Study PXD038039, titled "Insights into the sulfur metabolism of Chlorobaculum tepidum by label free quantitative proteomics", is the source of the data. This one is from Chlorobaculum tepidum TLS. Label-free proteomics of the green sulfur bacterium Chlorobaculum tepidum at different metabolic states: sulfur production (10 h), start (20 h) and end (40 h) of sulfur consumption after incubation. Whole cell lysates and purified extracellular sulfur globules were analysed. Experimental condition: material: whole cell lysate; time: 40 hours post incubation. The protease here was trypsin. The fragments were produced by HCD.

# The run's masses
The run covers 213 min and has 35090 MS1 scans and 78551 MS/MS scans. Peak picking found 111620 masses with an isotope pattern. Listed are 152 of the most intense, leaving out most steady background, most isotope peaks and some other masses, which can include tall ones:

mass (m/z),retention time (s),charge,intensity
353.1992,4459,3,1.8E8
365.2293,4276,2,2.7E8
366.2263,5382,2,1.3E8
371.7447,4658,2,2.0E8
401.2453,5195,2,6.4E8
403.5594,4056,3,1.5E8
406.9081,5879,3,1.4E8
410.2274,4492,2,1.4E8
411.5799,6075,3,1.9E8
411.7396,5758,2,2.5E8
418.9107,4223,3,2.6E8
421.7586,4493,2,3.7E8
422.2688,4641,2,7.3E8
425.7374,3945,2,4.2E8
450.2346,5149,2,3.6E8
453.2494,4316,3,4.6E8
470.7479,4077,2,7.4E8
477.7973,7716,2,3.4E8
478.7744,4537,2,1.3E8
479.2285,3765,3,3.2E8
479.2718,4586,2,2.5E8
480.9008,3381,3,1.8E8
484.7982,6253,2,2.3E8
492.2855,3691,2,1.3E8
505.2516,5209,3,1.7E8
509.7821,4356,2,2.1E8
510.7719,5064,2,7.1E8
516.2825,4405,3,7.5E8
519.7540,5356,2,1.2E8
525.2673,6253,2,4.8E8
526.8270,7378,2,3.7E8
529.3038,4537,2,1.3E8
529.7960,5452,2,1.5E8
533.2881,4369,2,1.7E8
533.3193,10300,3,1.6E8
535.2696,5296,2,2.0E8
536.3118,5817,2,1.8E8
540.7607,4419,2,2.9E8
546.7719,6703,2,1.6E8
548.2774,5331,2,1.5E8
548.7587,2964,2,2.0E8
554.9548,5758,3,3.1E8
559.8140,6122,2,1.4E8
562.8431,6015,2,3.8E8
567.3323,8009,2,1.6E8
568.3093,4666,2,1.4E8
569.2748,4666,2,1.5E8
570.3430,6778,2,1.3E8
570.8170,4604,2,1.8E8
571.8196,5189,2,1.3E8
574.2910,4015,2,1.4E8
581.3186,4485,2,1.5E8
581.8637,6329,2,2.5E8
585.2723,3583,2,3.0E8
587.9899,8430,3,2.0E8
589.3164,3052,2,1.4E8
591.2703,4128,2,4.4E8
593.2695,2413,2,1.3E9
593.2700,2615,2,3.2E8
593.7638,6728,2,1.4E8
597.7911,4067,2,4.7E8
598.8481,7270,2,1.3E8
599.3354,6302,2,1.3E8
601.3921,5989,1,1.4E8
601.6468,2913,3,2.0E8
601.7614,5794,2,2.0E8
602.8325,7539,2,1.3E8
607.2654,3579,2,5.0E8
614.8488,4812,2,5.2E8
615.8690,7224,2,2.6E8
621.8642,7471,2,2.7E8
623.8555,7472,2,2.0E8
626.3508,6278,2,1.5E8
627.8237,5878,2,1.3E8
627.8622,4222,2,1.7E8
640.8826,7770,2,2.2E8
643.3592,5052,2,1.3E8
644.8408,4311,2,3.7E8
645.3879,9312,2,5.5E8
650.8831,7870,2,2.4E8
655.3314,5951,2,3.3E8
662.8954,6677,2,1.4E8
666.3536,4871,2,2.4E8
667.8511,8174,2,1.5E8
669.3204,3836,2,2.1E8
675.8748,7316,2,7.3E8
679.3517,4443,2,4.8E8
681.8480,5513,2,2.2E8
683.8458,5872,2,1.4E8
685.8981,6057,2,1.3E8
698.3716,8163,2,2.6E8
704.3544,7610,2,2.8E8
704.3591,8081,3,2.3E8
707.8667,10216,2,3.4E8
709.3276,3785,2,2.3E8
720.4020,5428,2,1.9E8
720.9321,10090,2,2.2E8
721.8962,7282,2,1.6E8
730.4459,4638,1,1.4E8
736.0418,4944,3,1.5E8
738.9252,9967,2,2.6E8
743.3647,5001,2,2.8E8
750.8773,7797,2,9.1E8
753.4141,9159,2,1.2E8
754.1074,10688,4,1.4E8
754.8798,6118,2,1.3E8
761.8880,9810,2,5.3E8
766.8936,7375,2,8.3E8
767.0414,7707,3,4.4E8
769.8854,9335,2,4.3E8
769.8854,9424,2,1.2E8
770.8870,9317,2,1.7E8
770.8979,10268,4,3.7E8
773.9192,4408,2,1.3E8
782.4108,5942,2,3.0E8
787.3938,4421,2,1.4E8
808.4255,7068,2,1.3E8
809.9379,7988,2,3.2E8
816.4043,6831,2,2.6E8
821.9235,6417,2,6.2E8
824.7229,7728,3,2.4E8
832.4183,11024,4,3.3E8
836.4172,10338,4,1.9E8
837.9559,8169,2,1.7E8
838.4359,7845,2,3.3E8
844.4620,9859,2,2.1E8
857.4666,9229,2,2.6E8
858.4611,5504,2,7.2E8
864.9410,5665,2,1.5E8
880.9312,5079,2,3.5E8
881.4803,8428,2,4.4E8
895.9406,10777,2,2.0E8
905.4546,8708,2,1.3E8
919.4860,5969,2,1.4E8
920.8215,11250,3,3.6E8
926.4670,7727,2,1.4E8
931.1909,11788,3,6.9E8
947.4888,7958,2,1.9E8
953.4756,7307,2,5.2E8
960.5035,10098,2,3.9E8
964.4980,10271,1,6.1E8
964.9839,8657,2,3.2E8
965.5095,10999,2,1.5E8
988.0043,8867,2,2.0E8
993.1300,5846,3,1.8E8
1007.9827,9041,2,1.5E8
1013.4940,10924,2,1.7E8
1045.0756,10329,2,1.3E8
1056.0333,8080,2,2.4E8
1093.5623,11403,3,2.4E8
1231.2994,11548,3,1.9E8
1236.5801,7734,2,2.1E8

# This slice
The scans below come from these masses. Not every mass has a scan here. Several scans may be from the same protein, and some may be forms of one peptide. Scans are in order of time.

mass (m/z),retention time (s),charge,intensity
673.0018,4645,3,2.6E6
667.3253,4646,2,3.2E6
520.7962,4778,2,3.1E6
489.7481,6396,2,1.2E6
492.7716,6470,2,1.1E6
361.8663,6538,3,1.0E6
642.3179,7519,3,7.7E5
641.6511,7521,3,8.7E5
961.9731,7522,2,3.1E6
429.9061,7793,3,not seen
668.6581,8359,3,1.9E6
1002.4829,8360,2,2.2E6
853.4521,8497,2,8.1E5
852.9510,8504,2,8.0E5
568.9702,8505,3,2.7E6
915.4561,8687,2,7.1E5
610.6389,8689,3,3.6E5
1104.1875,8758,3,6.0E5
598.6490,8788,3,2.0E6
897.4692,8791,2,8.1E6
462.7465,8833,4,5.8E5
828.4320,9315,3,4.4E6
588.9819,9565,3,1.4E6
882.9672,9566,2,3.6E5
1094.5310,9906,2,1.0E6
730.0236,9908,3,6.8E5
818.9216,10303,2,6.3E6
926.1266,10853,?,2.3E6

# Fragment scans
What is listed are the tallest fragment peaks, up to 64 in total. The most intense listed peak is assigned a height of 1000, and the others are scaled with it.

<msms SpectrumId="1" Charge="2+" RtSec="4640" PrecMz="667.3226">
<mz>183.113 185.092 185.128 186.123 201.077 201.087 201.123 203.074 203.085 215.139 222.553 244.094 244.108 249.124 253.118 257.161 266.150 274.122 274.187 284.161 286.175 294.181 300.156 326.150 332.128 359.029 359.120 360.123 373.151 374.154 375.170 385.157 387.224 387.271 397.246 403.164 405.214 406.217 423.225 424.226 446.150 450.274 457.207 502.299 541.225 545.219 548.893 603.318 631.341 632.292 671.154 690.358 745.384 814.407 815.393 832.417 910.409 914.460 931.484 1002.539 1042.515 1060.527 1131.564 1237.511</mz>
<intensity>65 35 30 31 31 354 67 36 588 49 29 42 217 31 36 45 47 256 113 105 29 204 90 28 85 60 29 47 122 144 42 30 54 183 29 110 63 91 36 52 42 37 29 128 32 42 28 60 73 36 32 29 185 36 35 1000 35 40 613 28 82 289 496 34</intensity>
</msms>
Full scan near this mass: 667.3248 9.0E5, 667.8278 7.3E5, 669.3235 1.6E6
Best hit: AMAEVSNEDIVR
Probability: 99%
Protein: ATPase AAA-type core domain-containing protein (CT0993, Q8KDQ2)
Interpreted peaks:
274.19  y2
387.27  y3
502.30  y4
631.34  y5
745.38  y6
832.42  y7
931.48  y8
1060.53  y9
1131.56  y10
203.09  b2
274.12  b3
403.16  b4
257.16  y2-NH3
814.41  y7-H2O
815.39  y7-NH3
914.46  y8-NH3
1042.52  y9-H2O
385.16  b4-H2O
375.17  a4
201.09  int AE
244.09  int NE
300.16  int AEV
332.13  int MAE
359.12  int NED
446.15  int SNED

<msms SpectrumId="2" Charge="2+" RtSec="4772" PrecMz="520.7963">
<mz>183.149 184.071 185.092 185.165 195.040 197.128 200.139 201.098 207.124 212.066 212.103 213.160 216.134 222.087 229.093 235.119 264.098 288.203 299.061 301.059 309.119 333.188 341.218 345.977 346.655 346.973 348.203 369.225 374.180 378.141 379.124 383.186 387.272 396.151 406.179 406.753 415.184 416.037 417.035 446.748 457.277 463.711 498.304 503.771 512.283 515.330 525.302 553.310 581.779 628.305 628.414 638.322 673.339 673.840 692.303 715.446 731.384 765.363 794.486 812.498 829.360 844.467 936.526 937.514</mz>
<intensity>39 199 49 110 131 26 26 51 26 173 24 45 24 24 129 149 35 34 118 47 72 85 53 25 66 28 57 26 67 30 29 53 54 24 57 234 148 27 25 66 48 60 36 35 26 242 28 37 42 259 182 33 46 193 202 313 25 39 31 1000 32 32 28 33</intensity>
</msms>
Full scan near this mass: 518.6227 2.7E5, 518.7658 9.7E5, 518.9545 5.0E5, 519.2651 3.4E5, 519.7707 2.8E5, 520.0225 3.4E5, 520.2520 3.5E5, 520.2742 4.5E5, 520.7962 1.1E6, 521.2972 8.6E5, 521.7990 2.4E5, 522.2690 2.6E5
Best hit: NNPSIQVLR
Probability: 99%
Protein: ATPase AAA-type core domain-containing protein (CT0993, Q8KDQ2)
Interpreted peaks:
288.20  y2
387.27  y3
515.33  y4
628.41  y5
715.45  y6
812.50  y7
406.75  y7++
229.09  b2
498.30  y4-NH3
794.49  y7-H2O
212.07  b2-NH3
309.12  b3-NH3
396.15  b4-NH3
201.10  a2
512.28  parent-NH3++
185.09  int PS
185.17  int VL-CO
212.10  int NP
213.16  int VL
341.22  int IQV
525.30  int PSIQV

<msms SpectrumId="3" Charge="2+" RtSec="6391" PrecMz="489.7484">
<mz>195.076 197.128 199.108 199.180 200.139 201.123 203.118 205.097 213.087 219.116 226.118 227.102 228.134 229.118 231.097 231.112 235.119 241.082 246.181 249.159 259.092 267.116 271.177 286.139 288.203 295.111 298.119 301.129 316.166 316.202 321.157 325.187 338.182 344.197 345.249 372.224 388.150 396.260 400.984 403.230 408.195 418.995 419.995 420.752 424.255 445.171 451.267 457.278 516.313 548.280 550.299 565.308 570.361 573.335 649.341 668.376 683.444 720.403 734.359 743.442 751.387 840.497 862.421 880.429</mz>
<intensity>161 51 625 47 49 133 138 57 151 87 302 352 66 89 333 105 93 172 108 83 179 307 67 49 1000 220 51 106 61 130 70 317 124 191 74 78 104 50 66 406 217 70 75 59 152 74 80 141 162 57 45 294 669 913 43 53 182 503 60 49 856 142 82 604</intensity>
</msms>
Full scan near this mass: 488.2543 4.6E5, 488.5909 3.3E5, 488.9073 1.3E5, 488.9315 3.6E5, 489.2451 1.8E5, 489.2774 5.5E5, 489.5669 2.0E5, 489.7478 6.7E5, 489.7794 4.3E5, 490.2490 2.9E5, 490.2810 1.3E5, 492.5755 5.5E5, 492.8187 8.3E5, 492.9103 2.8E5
Best hit: EEFGIDLR
Probability: 99%
Protein: ATPase AAA-type core domain-containing protein (CT0993, Q8KDQ2)
Interpreted peaks:
288.20  y2
403.23  y3
516.31  y4
573.34  y5
720.40  y6
259.09  b2
271.18  y2-NH3
241.08  b2-H2O
388.15  b3-H2O
445.17  b4-H2O
231.10  a2
286.14  int GID
Apparently also in the isolation window: M[+15.9949]FLPQVVK/2 at m/z 489.28, with y2 246.18, b2 295.11, y3 345.25, b3 408.20, y5 570.36, y6 683.44

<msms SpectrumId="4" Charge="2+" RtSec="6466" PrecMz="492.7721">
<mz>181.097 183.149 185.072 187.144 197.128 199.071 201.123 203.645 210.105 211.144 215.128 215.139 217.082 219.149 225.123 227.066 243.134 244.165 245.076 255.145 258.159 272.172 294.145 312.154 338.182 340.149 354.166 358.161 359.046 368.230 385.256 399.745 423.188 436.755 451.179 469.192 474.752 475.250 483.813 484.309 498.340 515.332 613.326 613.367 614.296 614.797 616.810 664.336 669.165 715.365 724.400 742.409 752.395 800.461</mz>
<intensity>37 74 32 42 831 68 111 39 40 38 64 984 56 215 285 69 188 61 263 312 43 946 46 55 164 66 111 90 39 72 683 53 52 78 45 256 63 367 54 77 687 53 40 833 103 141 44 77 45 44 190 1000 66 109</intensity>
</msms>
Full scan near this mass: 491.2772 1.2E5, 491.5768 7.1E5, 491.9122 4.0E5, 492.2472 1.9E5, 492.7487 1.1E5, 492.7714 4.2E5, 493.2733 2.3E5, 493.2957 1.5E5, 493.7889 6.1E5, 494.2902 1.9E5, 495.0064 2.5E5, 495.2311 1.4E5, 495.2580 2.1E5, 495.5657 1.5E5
Best hit: ELEDILPR
Probability: 99%
Protein: ATPase AAA-type core domain-containing protein (CT0993, Q8KDQ2)
Interpreted peaks:
272.17  y2
385.26  y3
498.34  y4
613.37  y5
742.41  y6
243.13  b2
255.15  y2-NH3
368.23  y3-NH3
724.40  y6-H2O
225.12  b2-H2O
354.17  b3-H2O
469.19  b4-H2O
215.14  a2
183.15  int LP-CO
211.14  int LP
217.08  int ED-CO
227.07  int ED-H2O
245.08  int ED
340.15  int LED-H2O
358.16  int LED

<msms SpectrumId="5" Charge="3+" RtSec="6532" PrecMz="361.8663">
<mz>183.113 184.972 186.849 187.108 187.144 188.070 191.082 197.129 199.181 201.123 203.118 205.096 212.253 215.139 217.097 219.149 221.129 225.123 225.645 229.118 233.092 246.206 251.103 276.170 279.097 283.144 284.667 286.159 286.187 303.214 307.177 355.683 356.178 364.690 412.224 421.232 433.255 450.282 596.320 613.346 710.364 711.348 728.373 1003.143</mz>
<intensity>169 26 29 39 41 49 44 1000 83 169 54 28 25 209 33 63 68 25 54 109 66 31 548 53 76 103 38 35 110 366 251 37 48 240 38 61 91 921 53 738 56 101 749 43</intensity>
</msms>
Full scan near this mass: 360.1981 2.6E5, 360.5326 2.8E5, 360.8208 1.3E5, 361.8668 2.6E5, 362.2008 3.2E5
Best hit: EILDYFKR
Probability: 99%
Protein: ATPase AAA-type core domain-containing protein (CT0993, Q8KDQ2)
Interpreted peaks:
303.21  y2
450.28  y3
225.65  y3++
613.35  y4
307.18  y4++
728.37  y5
364.69  y5++
421.23  y6++
286.19  y2-NH3
433.26  y3-NH3
596.32  y4-NH3
710.36  y5-H2O
711.35  y5-NH3
355.68  y5-H2O++
356.18  y5-NH3++
412.22  y6-H2O++
225.12  b2-H2O
215.14  a2
201.12  int LD-CO
229.12  int LD
251.10  int DY-CO
276.17  int FK
279.10  int DY

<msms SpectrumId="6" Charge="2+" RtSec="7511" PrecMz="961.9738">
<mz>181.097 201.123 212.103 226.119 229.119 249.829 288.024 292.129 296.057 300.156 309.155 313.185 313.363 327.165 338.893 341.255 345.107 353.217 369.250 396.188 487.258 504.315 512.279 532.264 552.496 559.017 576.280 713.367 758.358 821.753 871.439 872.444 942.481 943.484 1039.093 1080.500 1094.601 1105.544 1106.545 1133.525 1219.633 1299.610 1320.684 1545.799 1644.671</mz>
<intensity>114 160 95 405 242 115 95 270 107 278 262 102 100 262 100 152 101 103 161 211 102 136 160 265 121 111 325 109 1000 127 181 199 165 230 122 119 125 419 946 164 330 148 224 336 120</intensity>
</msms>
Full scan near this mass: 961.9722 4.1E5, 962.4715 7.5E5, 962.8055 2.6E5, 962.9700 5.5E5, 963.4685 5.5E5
Best hit: YQSPQTIYAIPEGGWGR
Probability: 90%
Protein: ATPase AAA-type core domain-containing protein (CT0993, Q8KDQ2)
Interpreted peaks:
532.26  y5
758.36  y7
871.44  y8
942.48  y9
1105.54  y10
292.13  b2
309.16  int PQT-H2O
327.17  int PQT
872.44  y8 isotope

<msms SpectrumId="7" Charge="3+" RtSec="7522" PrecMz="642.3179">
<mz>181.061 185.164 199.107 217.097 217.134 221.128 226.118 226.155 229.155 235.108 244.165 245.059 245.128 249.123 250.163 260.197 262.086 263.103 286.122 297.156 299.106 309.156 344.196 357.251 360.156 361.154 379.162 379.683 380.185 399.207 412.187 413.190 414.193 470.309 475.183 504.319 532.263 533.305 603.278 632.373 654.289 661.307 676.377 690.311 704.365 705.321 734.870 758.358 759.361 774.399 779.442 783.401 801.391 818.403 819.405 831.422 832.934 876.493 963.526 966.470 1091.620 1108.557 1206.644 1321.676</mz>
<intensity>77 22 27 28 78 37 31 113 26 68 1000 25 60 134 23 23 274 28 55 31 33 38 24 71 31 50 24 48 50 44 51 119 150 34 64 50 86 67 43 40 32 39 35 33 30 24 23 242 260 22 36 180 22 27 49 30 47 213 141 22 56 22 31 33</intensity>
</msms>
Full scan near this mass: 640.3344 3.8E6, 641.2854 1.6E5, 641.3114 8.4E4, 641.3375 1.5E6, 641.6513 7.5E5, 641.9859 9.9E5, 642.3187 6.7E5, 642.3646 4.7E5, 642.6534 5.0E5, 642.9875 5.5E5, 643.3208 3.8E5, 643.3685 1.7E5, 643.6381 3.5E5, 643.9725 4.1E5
Best hit: YQSPQTIYAIPEGGWGR isolated at M+2
Probability: 80%
Other contenders: another sequence or form [20%]
Protein: ATPase AAA-type core domain-containing protein (CT0993, Q8KDQ2), if the peptide is right
Interpreted peaks:
532.26  y5
661.31  y6
758.36  y7
379.68  y7++
379.16  b3
705.32  b6
818.40  b7
361.15  b3-H2O
380.19  y7++ isotope
759.36  y7 isotope
819.41  b7 isotope

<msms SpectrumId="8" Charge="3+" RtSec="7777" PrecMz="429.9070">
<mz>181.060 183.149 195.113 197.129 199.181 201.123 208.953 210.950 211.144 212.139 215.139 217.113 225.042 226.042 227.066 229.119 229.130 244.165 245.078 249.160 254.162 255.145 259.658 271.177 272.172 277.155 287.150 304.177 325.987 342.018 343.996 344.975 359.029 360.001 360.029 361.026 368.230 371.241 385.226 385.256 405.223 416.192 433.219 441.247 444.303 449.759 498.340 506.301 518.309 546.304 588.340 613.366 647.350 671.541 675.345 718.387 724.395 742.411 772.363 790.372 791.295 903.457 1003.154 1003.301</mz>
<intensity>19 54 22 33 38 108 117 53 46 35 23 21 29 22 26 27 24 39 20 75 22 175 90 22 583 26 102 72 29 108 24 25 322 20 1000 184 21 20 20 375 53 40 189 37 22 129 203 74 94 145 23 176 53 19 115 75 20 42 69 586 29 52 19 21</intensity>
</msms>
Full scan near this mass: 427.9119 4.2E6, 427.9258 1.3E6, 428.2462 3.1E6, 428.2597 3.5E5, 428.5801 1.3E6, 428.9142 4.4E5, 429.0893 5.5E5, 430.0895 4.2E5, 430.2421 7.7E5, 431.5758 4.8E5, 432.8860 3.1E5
Compared with scan 4, this peptide measures about 303.17 Da heavier. Recurring here: scan 4's y2, y3, y4, y5 and y6. Moved by the same mass: scan 4's b2 to 546.30 (b4 here).
Best hit: FRELEDILPR
Probability: 99%
Protein: ATPase AAA-type core domain-containing protein (CT0993, Q8KDQ2)
Interpreted peaks:
272.17  y2
385.26  y3
498.34  y4
613.37  y5
742.41  y6
304.18  b2
433.22  b3
217.11  b3++
546.30  b4
675.35  b5
790.37  b6
903.46  b7
254.16  y2-H2O
255.15  y2-NH3
368.23  y3-NH3
724.40  y6-H2O
287.15  b2-NH3
416.19  b3-NH3
772.36  b6-H2O
405.22  a3
518.31  a4
647.35  a5
183.15  int LP-CO
201.12  int DI-CO
211.14  int LP
227.07  int ED-H2O
229.12  int DI
245.08  int ED

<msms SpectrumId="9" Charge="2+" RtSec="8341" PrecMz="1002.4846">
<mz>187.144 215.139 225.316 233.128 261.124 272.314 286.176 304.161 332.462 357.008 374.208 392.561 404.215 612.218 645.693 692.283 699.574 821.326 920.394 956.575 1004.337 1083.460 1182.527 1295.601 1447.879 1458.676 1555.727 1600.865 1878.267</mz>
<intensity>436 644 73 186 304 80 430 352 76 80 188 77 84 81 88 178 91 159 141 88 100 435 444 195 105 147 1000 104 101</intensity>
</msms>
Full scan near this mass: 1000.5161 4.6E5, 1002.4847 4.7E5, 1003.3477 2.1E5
Best hit: TLAYPYIVYVEGESDER
Probability: 99%
Protein: ATPase AAA-type core domain-containing protein (CT0993, Q8KDQ2)
Interpreted peaks:
304.16  y2
692.28  y6
821.33  y7
920.39  y8
1083.46  y9
1182.53  y10
1295.60  y11
1458.68  y12
1555.73  y13
215.14  b2
286.18  b3
187.14  a2
233.13  int YP-CO
261.12  int YP
374.21  int PYI

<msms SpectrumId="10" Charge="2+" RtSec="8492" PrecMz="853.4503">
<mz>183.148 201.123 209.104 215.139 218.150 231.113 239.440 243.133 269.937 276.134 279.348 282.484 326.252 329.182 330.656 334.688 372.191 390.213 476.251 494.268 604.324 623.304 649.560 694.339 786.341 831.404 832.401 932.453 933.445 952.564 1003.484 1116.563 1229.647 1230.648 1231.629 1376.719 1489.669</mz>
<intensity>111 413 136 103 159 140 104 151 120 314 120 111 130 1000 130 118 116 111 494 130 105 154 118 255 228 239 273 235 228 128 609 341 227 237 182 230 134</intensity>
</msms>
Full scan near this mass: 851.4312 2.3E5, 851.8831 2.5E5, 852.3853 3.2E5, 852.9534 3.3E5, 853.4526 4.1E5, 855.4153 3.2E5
Best hit: SIQFLIATHAEEFAK isolated at M+1
Probability: 99%
Protein: ATPase AAA-type core domain-containing protein (CT0993, Q8KDQ2)
Interpreted peaks:
218.15  y2
623.30  y5
694.34  y6
831.40  y7
932.45  y8
1003.48  y9
1116.56  y10
1229.65  y11
1376.72  y12
201.12  b2
329.18  b3
476.25  b4
209.10  int HA
276.13  int QF
832.40  y7 isotope
1230.65  y11 isotope

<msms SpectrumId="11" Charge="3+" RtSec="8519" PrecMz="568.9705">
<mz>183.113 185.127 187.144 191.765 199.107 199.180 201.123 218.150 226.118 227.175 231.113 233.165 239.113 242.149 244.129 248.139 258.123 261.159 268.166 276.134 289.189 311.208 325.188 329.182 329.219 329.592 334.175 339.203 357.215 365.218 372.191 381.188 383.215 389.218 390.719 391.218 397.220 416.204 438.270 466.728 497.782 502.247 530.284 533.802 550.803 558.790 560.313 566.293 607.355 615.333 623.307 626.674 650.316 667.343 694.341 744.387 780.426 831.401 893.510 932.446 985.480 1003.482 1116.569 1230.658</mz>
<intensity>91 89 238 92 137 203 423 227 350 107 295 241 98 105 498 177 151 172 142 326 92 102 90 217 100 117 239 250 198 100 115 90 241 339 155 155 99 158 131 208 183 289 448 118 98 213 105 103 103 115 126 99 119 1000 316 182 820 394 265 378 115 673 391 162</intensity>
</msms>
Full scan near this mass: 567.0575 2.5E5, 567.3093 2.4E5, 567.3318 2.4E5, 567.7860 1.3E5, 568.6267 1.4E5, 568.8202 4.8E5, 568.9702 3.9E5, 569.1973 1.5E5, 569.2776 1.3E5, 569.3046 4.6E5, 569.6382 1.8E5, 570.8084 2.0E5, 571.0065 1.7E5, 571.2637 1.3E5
Best hit: SIQFLIATHAEEFAK
Probability: 99%
Protein: ATPase AAA-type core domain-containing protein (CT0993, Q8KDQ2)
Interpreted peaks:
218.15  y2
365.22  y3
183.11  y3++
623.31  y5
694.34  y6
831.40  y7
416.20  y7++
932.45  y8
466.73  y8++
1003.48  y9
502.25  y9++
1116.57  y10
558.79  y10++
615.33  y11++
201.12  b2
329.18  b3
744.39  b13++
985.48  y9-H2O
381.19  int ATHA
389.22  int IQF

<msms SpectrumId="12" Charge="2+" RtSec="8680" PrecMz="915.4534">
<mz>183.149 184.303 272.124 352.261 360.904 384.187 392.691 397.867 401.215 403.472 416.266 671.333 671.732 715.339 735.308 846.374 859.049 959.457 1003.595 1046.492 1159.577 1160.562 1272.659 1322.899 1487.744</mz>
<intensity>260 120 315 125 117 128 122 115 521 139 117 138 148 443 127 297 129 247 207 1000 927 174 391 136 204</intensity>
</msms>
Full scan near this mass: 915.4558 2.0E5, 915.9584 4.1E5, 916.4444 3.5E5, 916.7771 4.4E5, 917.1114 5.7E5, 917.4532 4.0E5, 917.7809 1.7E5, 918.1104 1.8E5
Best hit: GVDASQIISLMGQEPER
Probability: 99%
Protein: ATPase AAA-type core domain-containing protein (CT0993, Q8KDQ2)
Interpreted peaks:
401.22  y3
715.34  y6
846.37  y7
959.46  y8
1046.49  y9
1159.58  y10
1272.66  y11
1487.74  y13
272.12  b3
671.33  b7
384.19  y3-NH3

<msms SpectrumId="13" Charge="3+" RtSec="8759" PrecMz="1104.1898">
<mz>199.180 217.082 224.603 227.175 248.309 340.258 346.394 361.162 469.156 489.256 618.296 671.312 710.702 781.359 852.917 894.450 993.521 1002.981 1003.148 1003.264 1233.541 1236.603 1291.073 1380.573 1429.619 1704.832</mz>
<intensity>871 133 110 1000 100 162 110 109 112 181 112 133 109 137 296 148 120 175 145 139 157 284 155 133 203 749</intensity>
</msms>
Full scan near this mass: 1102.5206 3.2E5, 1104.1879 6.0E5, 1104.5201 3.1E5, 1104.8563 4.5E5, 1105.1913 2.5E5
Best hit: IILLDYDESEDYHPQKDNEVLYEWQR
Probability: 90%
Protein: ATPase AAA-type core domain-containing protein (CT0993, Q8KDQ2)
Interpreted peaks:
489.26  y3
618.30  y4
781.36  y5
894.45  y6
993.52  y7
1236.60  y9
1704.83  y13
852.92  y13++
1002.98  y15++
1429.62  y22++
227.18  b2
340.26  b3
199.18  a2
217.08  int ES

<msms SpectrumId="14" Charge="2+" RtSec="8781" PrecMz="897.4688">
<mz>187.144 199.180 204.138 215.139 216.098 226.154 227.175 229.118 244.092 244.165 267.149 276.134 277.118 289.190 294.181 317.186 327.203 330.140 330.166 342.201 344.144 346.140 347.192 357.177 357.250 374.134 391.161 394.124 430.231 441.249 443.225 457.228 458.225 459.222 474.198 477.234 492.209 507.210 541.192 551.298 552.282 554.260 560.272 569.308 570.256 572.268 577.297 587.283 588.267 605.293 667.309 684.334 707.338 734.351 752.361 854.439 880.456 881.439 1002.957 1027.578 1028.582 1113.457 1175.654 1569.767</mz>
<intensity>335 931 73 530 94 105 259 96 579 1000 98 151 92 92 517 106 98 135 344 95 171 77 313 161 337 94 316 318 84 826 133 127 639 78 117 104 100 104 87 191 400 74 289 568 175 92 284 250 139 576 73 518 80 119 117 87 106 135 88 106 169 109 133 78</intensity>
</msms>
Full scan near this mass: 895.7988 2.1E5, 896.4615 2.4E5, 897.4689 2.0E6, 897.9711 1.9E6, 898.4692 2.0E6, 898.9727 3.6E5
Best hit: LIDDYFESQNLVLPK
Probability: 90%
Protein: ATPase AAA-type core domain-containing protein (CT0993, Q8KDQ2)
Interpreted peaks:
244.17  y2
357.25  y3
1027.58  y9
227.18  b2
342.20  b3
457.23  b4
226.15  y2-H2O
199.18  a2

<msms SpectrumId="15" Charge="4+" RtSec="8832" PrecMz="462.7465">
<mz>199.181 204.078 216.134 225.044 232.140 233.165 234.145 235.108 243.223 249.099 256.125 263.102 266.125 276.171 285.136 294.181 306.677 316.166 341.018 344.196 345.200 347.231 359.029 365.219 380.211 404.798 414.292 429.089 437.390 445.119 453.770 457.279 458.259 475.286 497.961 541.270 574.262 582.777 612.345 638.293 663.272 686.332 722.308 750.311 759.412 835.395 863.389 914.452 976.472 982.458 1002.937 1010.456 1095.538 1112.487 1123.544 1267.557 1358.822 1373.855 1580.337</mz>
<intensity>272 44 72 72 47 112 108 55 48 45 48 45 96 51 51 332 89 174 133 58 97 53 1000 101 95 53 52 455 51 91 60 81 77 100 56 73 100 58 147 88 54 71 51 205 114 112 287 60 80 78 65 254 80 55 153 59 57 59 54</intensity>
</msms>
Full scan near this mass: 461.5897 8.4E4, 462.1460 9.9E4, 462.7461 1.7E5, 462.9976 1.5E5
Best hit: LLFERDDSLFHQLSK
Probability: 99%
Protein: ATPase AAA-type core domain-containing protein (CT0993, Q8KDQ2)
Interpreted peaks:
234.15  y2
347.23  y3
475.29  y4
612.35  y5
306.68  y5++
759.41  y6
380.21  y6++
541.27  y13+++
976.47  b8
216.13  y2-H2O
457.28  y4-H2O
458.26  y4-NH3
199.18  a2

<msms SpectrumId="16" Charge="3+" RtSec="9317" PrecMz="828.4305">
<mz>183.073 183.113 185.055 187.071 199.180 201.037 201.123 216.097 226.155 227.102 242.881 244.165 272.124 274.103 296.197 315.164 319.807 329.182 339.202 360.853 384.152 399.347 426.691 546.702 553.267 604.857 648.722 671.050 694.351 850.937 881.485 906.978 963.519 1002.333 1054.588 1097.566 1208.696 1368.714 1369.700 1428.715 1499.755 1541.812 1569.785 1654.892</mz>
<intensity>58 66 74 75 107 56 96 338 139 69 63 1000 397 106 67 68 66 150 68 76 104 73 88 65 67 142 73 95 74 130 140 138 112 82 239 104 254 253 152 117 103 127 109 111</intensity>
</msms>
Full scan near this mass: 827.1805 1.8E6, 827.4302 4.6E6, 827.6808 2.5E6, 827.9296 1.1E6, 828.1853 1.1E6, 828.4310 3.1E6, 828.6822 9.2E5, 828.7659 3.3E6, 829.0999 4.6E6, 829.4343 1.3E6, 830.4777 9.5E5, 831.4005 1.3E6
Relative to scan 12, this peptide measures about 653.38 Da heavier. Recurring here: that scan's b3. Moved by the same mass: scan 12's y3 to 1054.59 (y9 here), y6 to 1368.71 (y12 here), y7 to 1499.76 (y13 here).
Best hit: GVDASQIISLMGQEPERIESVPK
Probability: 90%
Protein: ATPase AAA-type core domain-containing protein (CT0993, Q8KDQ2)
Interpreted peaks:
244.17  y2
1054.59  y9
1368.71  y12
1499.76  y13
906.98  y16++
963.52  y17++
272.12  b3
226.16  y2-H2O
1097.57  b11-H2O
274.10  int DAS
329.18  int SQI

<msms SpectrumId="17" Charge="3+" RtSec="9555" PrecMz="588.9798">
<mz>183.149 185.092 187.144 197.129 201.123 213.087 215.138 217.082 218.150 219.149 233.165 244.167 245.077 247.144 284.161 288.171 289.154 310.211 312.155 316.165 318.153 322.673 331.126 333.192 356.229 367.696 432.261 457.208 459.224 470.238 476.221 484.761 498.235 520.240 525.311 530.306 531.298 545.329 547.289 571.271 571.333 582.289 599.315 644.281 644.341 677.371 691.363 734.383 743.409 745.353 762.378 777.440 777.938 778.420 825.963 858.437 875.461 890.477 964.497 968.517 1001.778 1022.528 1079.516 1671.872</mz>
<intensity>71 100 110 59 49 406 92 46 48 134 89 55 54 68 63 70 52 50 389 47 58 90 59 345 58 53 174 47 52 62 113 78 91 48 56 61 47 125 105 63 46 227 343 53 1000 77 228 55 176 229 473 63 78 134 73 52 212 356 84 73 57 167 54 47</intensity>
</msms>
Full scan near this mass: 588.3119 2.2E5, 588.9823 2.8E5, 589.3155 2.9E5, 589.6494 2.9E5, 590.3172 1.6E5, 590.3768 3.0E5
Best hit: KNIENYLFVPDVWK
Probability: 99%
Protein: ATPase AAA-type core domain-containing protein (CT0993, Q8KDQ2)
Interpreted peaks:
333.19  y2
432.26  y3
547.29  y4
644.34  y5
322.67  y5++
743.41  y6
890.48  y7
356.23  b3
599.32  b5
762.38  b6
875.46  b7
1022.53  b8
316.17  y2-NH3
582.29  b5-NH3
745.35  b6-NH3
858.44  b7-NH3
734.38  a6
185.09  int PD-CO
197.13  int VP
213.09  int PD
219.15  int FV-CO
247.14  int FV
312.16  int VPD
459.22  int FVPD
498.24  int PDVW
520.24  int IENY

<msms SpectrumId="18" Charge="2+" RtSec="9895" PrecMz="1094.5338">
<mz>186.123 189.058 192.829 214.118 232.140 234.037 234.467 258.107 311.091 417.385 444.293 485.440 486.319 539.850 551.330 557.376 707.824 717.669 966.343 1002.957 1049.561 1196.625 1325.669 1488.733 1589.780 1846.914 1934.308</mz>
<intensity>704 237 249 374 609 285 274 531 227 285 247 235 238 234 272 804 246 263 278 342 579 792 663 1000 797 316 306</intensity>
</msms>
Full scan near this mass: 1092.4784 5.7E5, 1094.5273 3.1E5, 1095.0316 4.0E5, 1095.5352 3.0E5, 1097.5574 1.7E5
Best hit: NVQEQTYEFTEFDLLVGR
Probability: 99%
Protein: ATPase AAA-type core domain-containing protein (CT0993, Q8KDQ2)
Interpreted peaks:
232.14  y2
444.29  y4
557.38  y5
1049.56  y9
1196.63  y10
1325.67  y11
1488.73  y12
1589.78  y13
214.12  b2
186.12  a2
258.11  int QE

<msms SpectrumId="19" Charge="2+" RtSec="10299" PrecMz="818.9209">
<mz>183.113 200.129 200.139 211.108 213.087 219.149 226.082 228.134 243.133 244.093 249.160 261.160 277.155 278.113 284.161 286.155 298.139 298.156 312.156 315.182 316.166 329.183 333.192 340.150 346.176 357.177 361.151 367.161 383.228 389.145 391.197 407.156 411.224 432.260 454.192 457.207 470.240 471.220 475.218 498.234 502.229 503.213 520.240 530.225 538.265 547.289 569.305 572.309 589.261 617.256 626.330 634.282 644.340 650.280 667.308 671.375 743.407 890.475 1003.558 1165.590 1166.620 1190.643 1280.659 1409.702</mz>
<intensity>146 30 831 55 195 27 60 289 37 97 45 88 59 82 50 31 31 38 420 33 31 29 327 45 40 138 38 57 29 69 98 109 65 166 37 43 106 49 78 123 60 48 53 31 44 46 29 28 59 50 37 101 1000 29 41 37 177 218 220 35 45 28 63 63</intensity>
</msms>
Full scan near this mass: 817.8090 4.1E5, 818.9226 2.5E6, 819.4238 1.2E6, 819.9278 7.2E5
Against scan 17, the neutral mass is about 128.09 Da lighter. The peaks in common include that scan's y2, y3, y4, y5, y6 and y7. Shifted by that mass: that scan's b3 to 228.13 (b2 here), b5 to 471.22 (b4 here), b6 to 634.28 (b5 here).
Best hit: NIENYLFVPDVWK
Probability: 99%
Protein: ATPase AAA-type core domain-containing protein (CT0993, Q8KDQ2)
Interpreted peaks:
333.19  y2
432.26  y3
547.29  y4
644.34  y5
743.41  y6
890.48  y7
1003.56  y8
1166.62  y9
1280.66  y10
1409.70  y11
228.13  b2
357.18  b3
471.22  b4
634.28  b5
315.18  y2-H2O
316.17  y2-NH3
626.33  y5-H2O
211.11  b2-NH3
340.15  b3-NH3
454.19  b4-NH3
617.26  b5-NH3
200.14  a2
329.18  a3
213.09  int PD
226.08  int EN-H2O
243.13  int IE
244.09  int EN
249.16  int YL-CO
261.16  int LF
277.16  int YL
278.11  int NY
286.16  int VW
312.16  int VPD
389.15  int ENY-H2O
391.20  int NYL
407.16  int ENY
411.22  int VPDV
498.23  int PDVW
520.24  int IENY
538.27  int NYLF

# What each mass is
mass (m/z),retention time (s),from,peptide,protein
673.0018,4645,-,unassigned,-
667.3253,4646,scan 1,AMAEVSNEDIVR,ATPase AAA-type core domain-containing protein (Q8KDQ2)
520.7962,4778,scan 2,NNPSIQVLR,ATPase AAA-type core domain-containing protein (Q8KDQ2)
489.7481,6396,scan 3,EEFGIDLR,ATPase AAA-type core domain-containing protein (Q8KDQ2)
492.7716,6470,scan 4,ELEDILPR,ATPase AAA-type core domain-containing protein (Q8KDQ2)
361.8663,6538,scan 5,EILDYFKR,ATPase AAA-type core domain-containing protein (Q8KDQ2)
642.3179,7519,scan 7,YQSPQTIYAIPEGGWGR isolated at M+2 (uncertain),"ATPase AAA-type core domain-containing protein (Q8KDQ2), if the peptide is right"
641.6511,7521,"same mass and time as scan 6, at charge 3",YQSPQTIYAIPEGGWGR,ATPase AAA-type core domain-containing protein (Q8KDQ2)
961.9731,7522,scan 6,YQSPQTIYAIPEGGWGR,ATPase AAA-type core domain-containing protein (Q8KDQ2)
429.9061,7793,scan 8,FRELEDILPR,ATPase AAA-type core domain-containing protein (Q8KDQ2)
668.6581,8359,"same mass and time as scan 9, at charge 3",TLAYPYIVYVEGESDER,ATPase AAA-type core domain-containing protein (Q8KDQ2)
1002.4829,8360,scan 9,TLAYPYIVYVEGESDER,ATPase AAA-type core domain-containing protein (Q8KDQ2)
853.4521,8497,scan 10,SIQFLIATHAEEFAK isolated at M+1,ATPase AAA-type core domain-containing protein (Q8KDQ2)
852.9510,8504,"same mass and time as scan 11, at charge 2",SIQFLIATHAEEFAK,ATPase AAA-type core domain-containing protein (Q8KDQ2)
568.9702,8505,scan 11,SIQFLIATHAEEFAK,ATPase AAA-type core domain-containing protein (Q8KDQ2)
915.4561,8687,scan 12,GVDASQIISLMGQEPER,ATPase AAA-type core domain-containing protein (Q8KDQ2)
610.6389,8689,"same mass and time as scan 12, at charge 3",GVDASQIISLMGQEPER,ATPase AAA-type core domain-containing protein (Q8KDQ2)
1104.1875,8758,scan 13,IILLDYDESEDYHPQKDNEVLYEWQR,ATPase AAA-type core domain-containing protein (Q8KDQ2)
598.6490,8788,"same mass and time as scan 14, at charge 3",LIDDYFESQNLVLPK,ATPase AAA-type core domain-containing protein (Q8KDQ2)
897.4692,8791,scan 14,LIDDYFESQNLVLPK,ATPase AAA-type core domain-containing protein (Q8KDQ2)
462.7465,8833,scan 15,LLFERDDSLFHQLSK,ATPase AAA-type core domain-containing protein (Q8KDQ2)
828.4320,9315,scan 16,GVDASQIISLMGQEPERIESVPK,ATPase AAA-type core domain-containing protein (Q8KDQ2)
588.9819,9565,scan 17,KNIENYLFVPDVWK,ATPase AAA-type core domain-containing protein (Q8KDQ2)
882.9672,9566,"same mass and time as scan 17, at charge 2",KNIENYLFVPDVWK,ATPase AAA-type core domain-containing protein (Q8KDQ2)
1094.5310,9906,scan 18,NVQEQTYEFTEFDLLVGR,ATPase AAA-type core domain-containing protein (Q8KDQ2)
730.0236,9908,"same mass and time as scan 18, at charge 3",NVQEQTYEFTEFDLLVGR,ATPase AAA-type core domain-containing protein (Q8KDQ2)
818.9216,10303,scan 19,NIENYLFVPDVWK,ATPase AAA-type core domain-containing protein (Q8KDQ2)
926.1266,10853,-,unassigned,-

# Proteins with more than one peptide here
- Scans 1, 2, 3, 4, 5, 6, 8, 9, 10, 11, 12, 13, 14, 15, 16, 17, 18 and 19: 17 peptides of ATPase AAA-type core domain-containing protein (CT0993, Q8KDQ2). These scans cover residues 15-32, 120-154, 288-295, 301-338, 342-370, 422-461, 483-497, 517-531 and 539-547 of its 585 residues. Scan 7 may belong here too.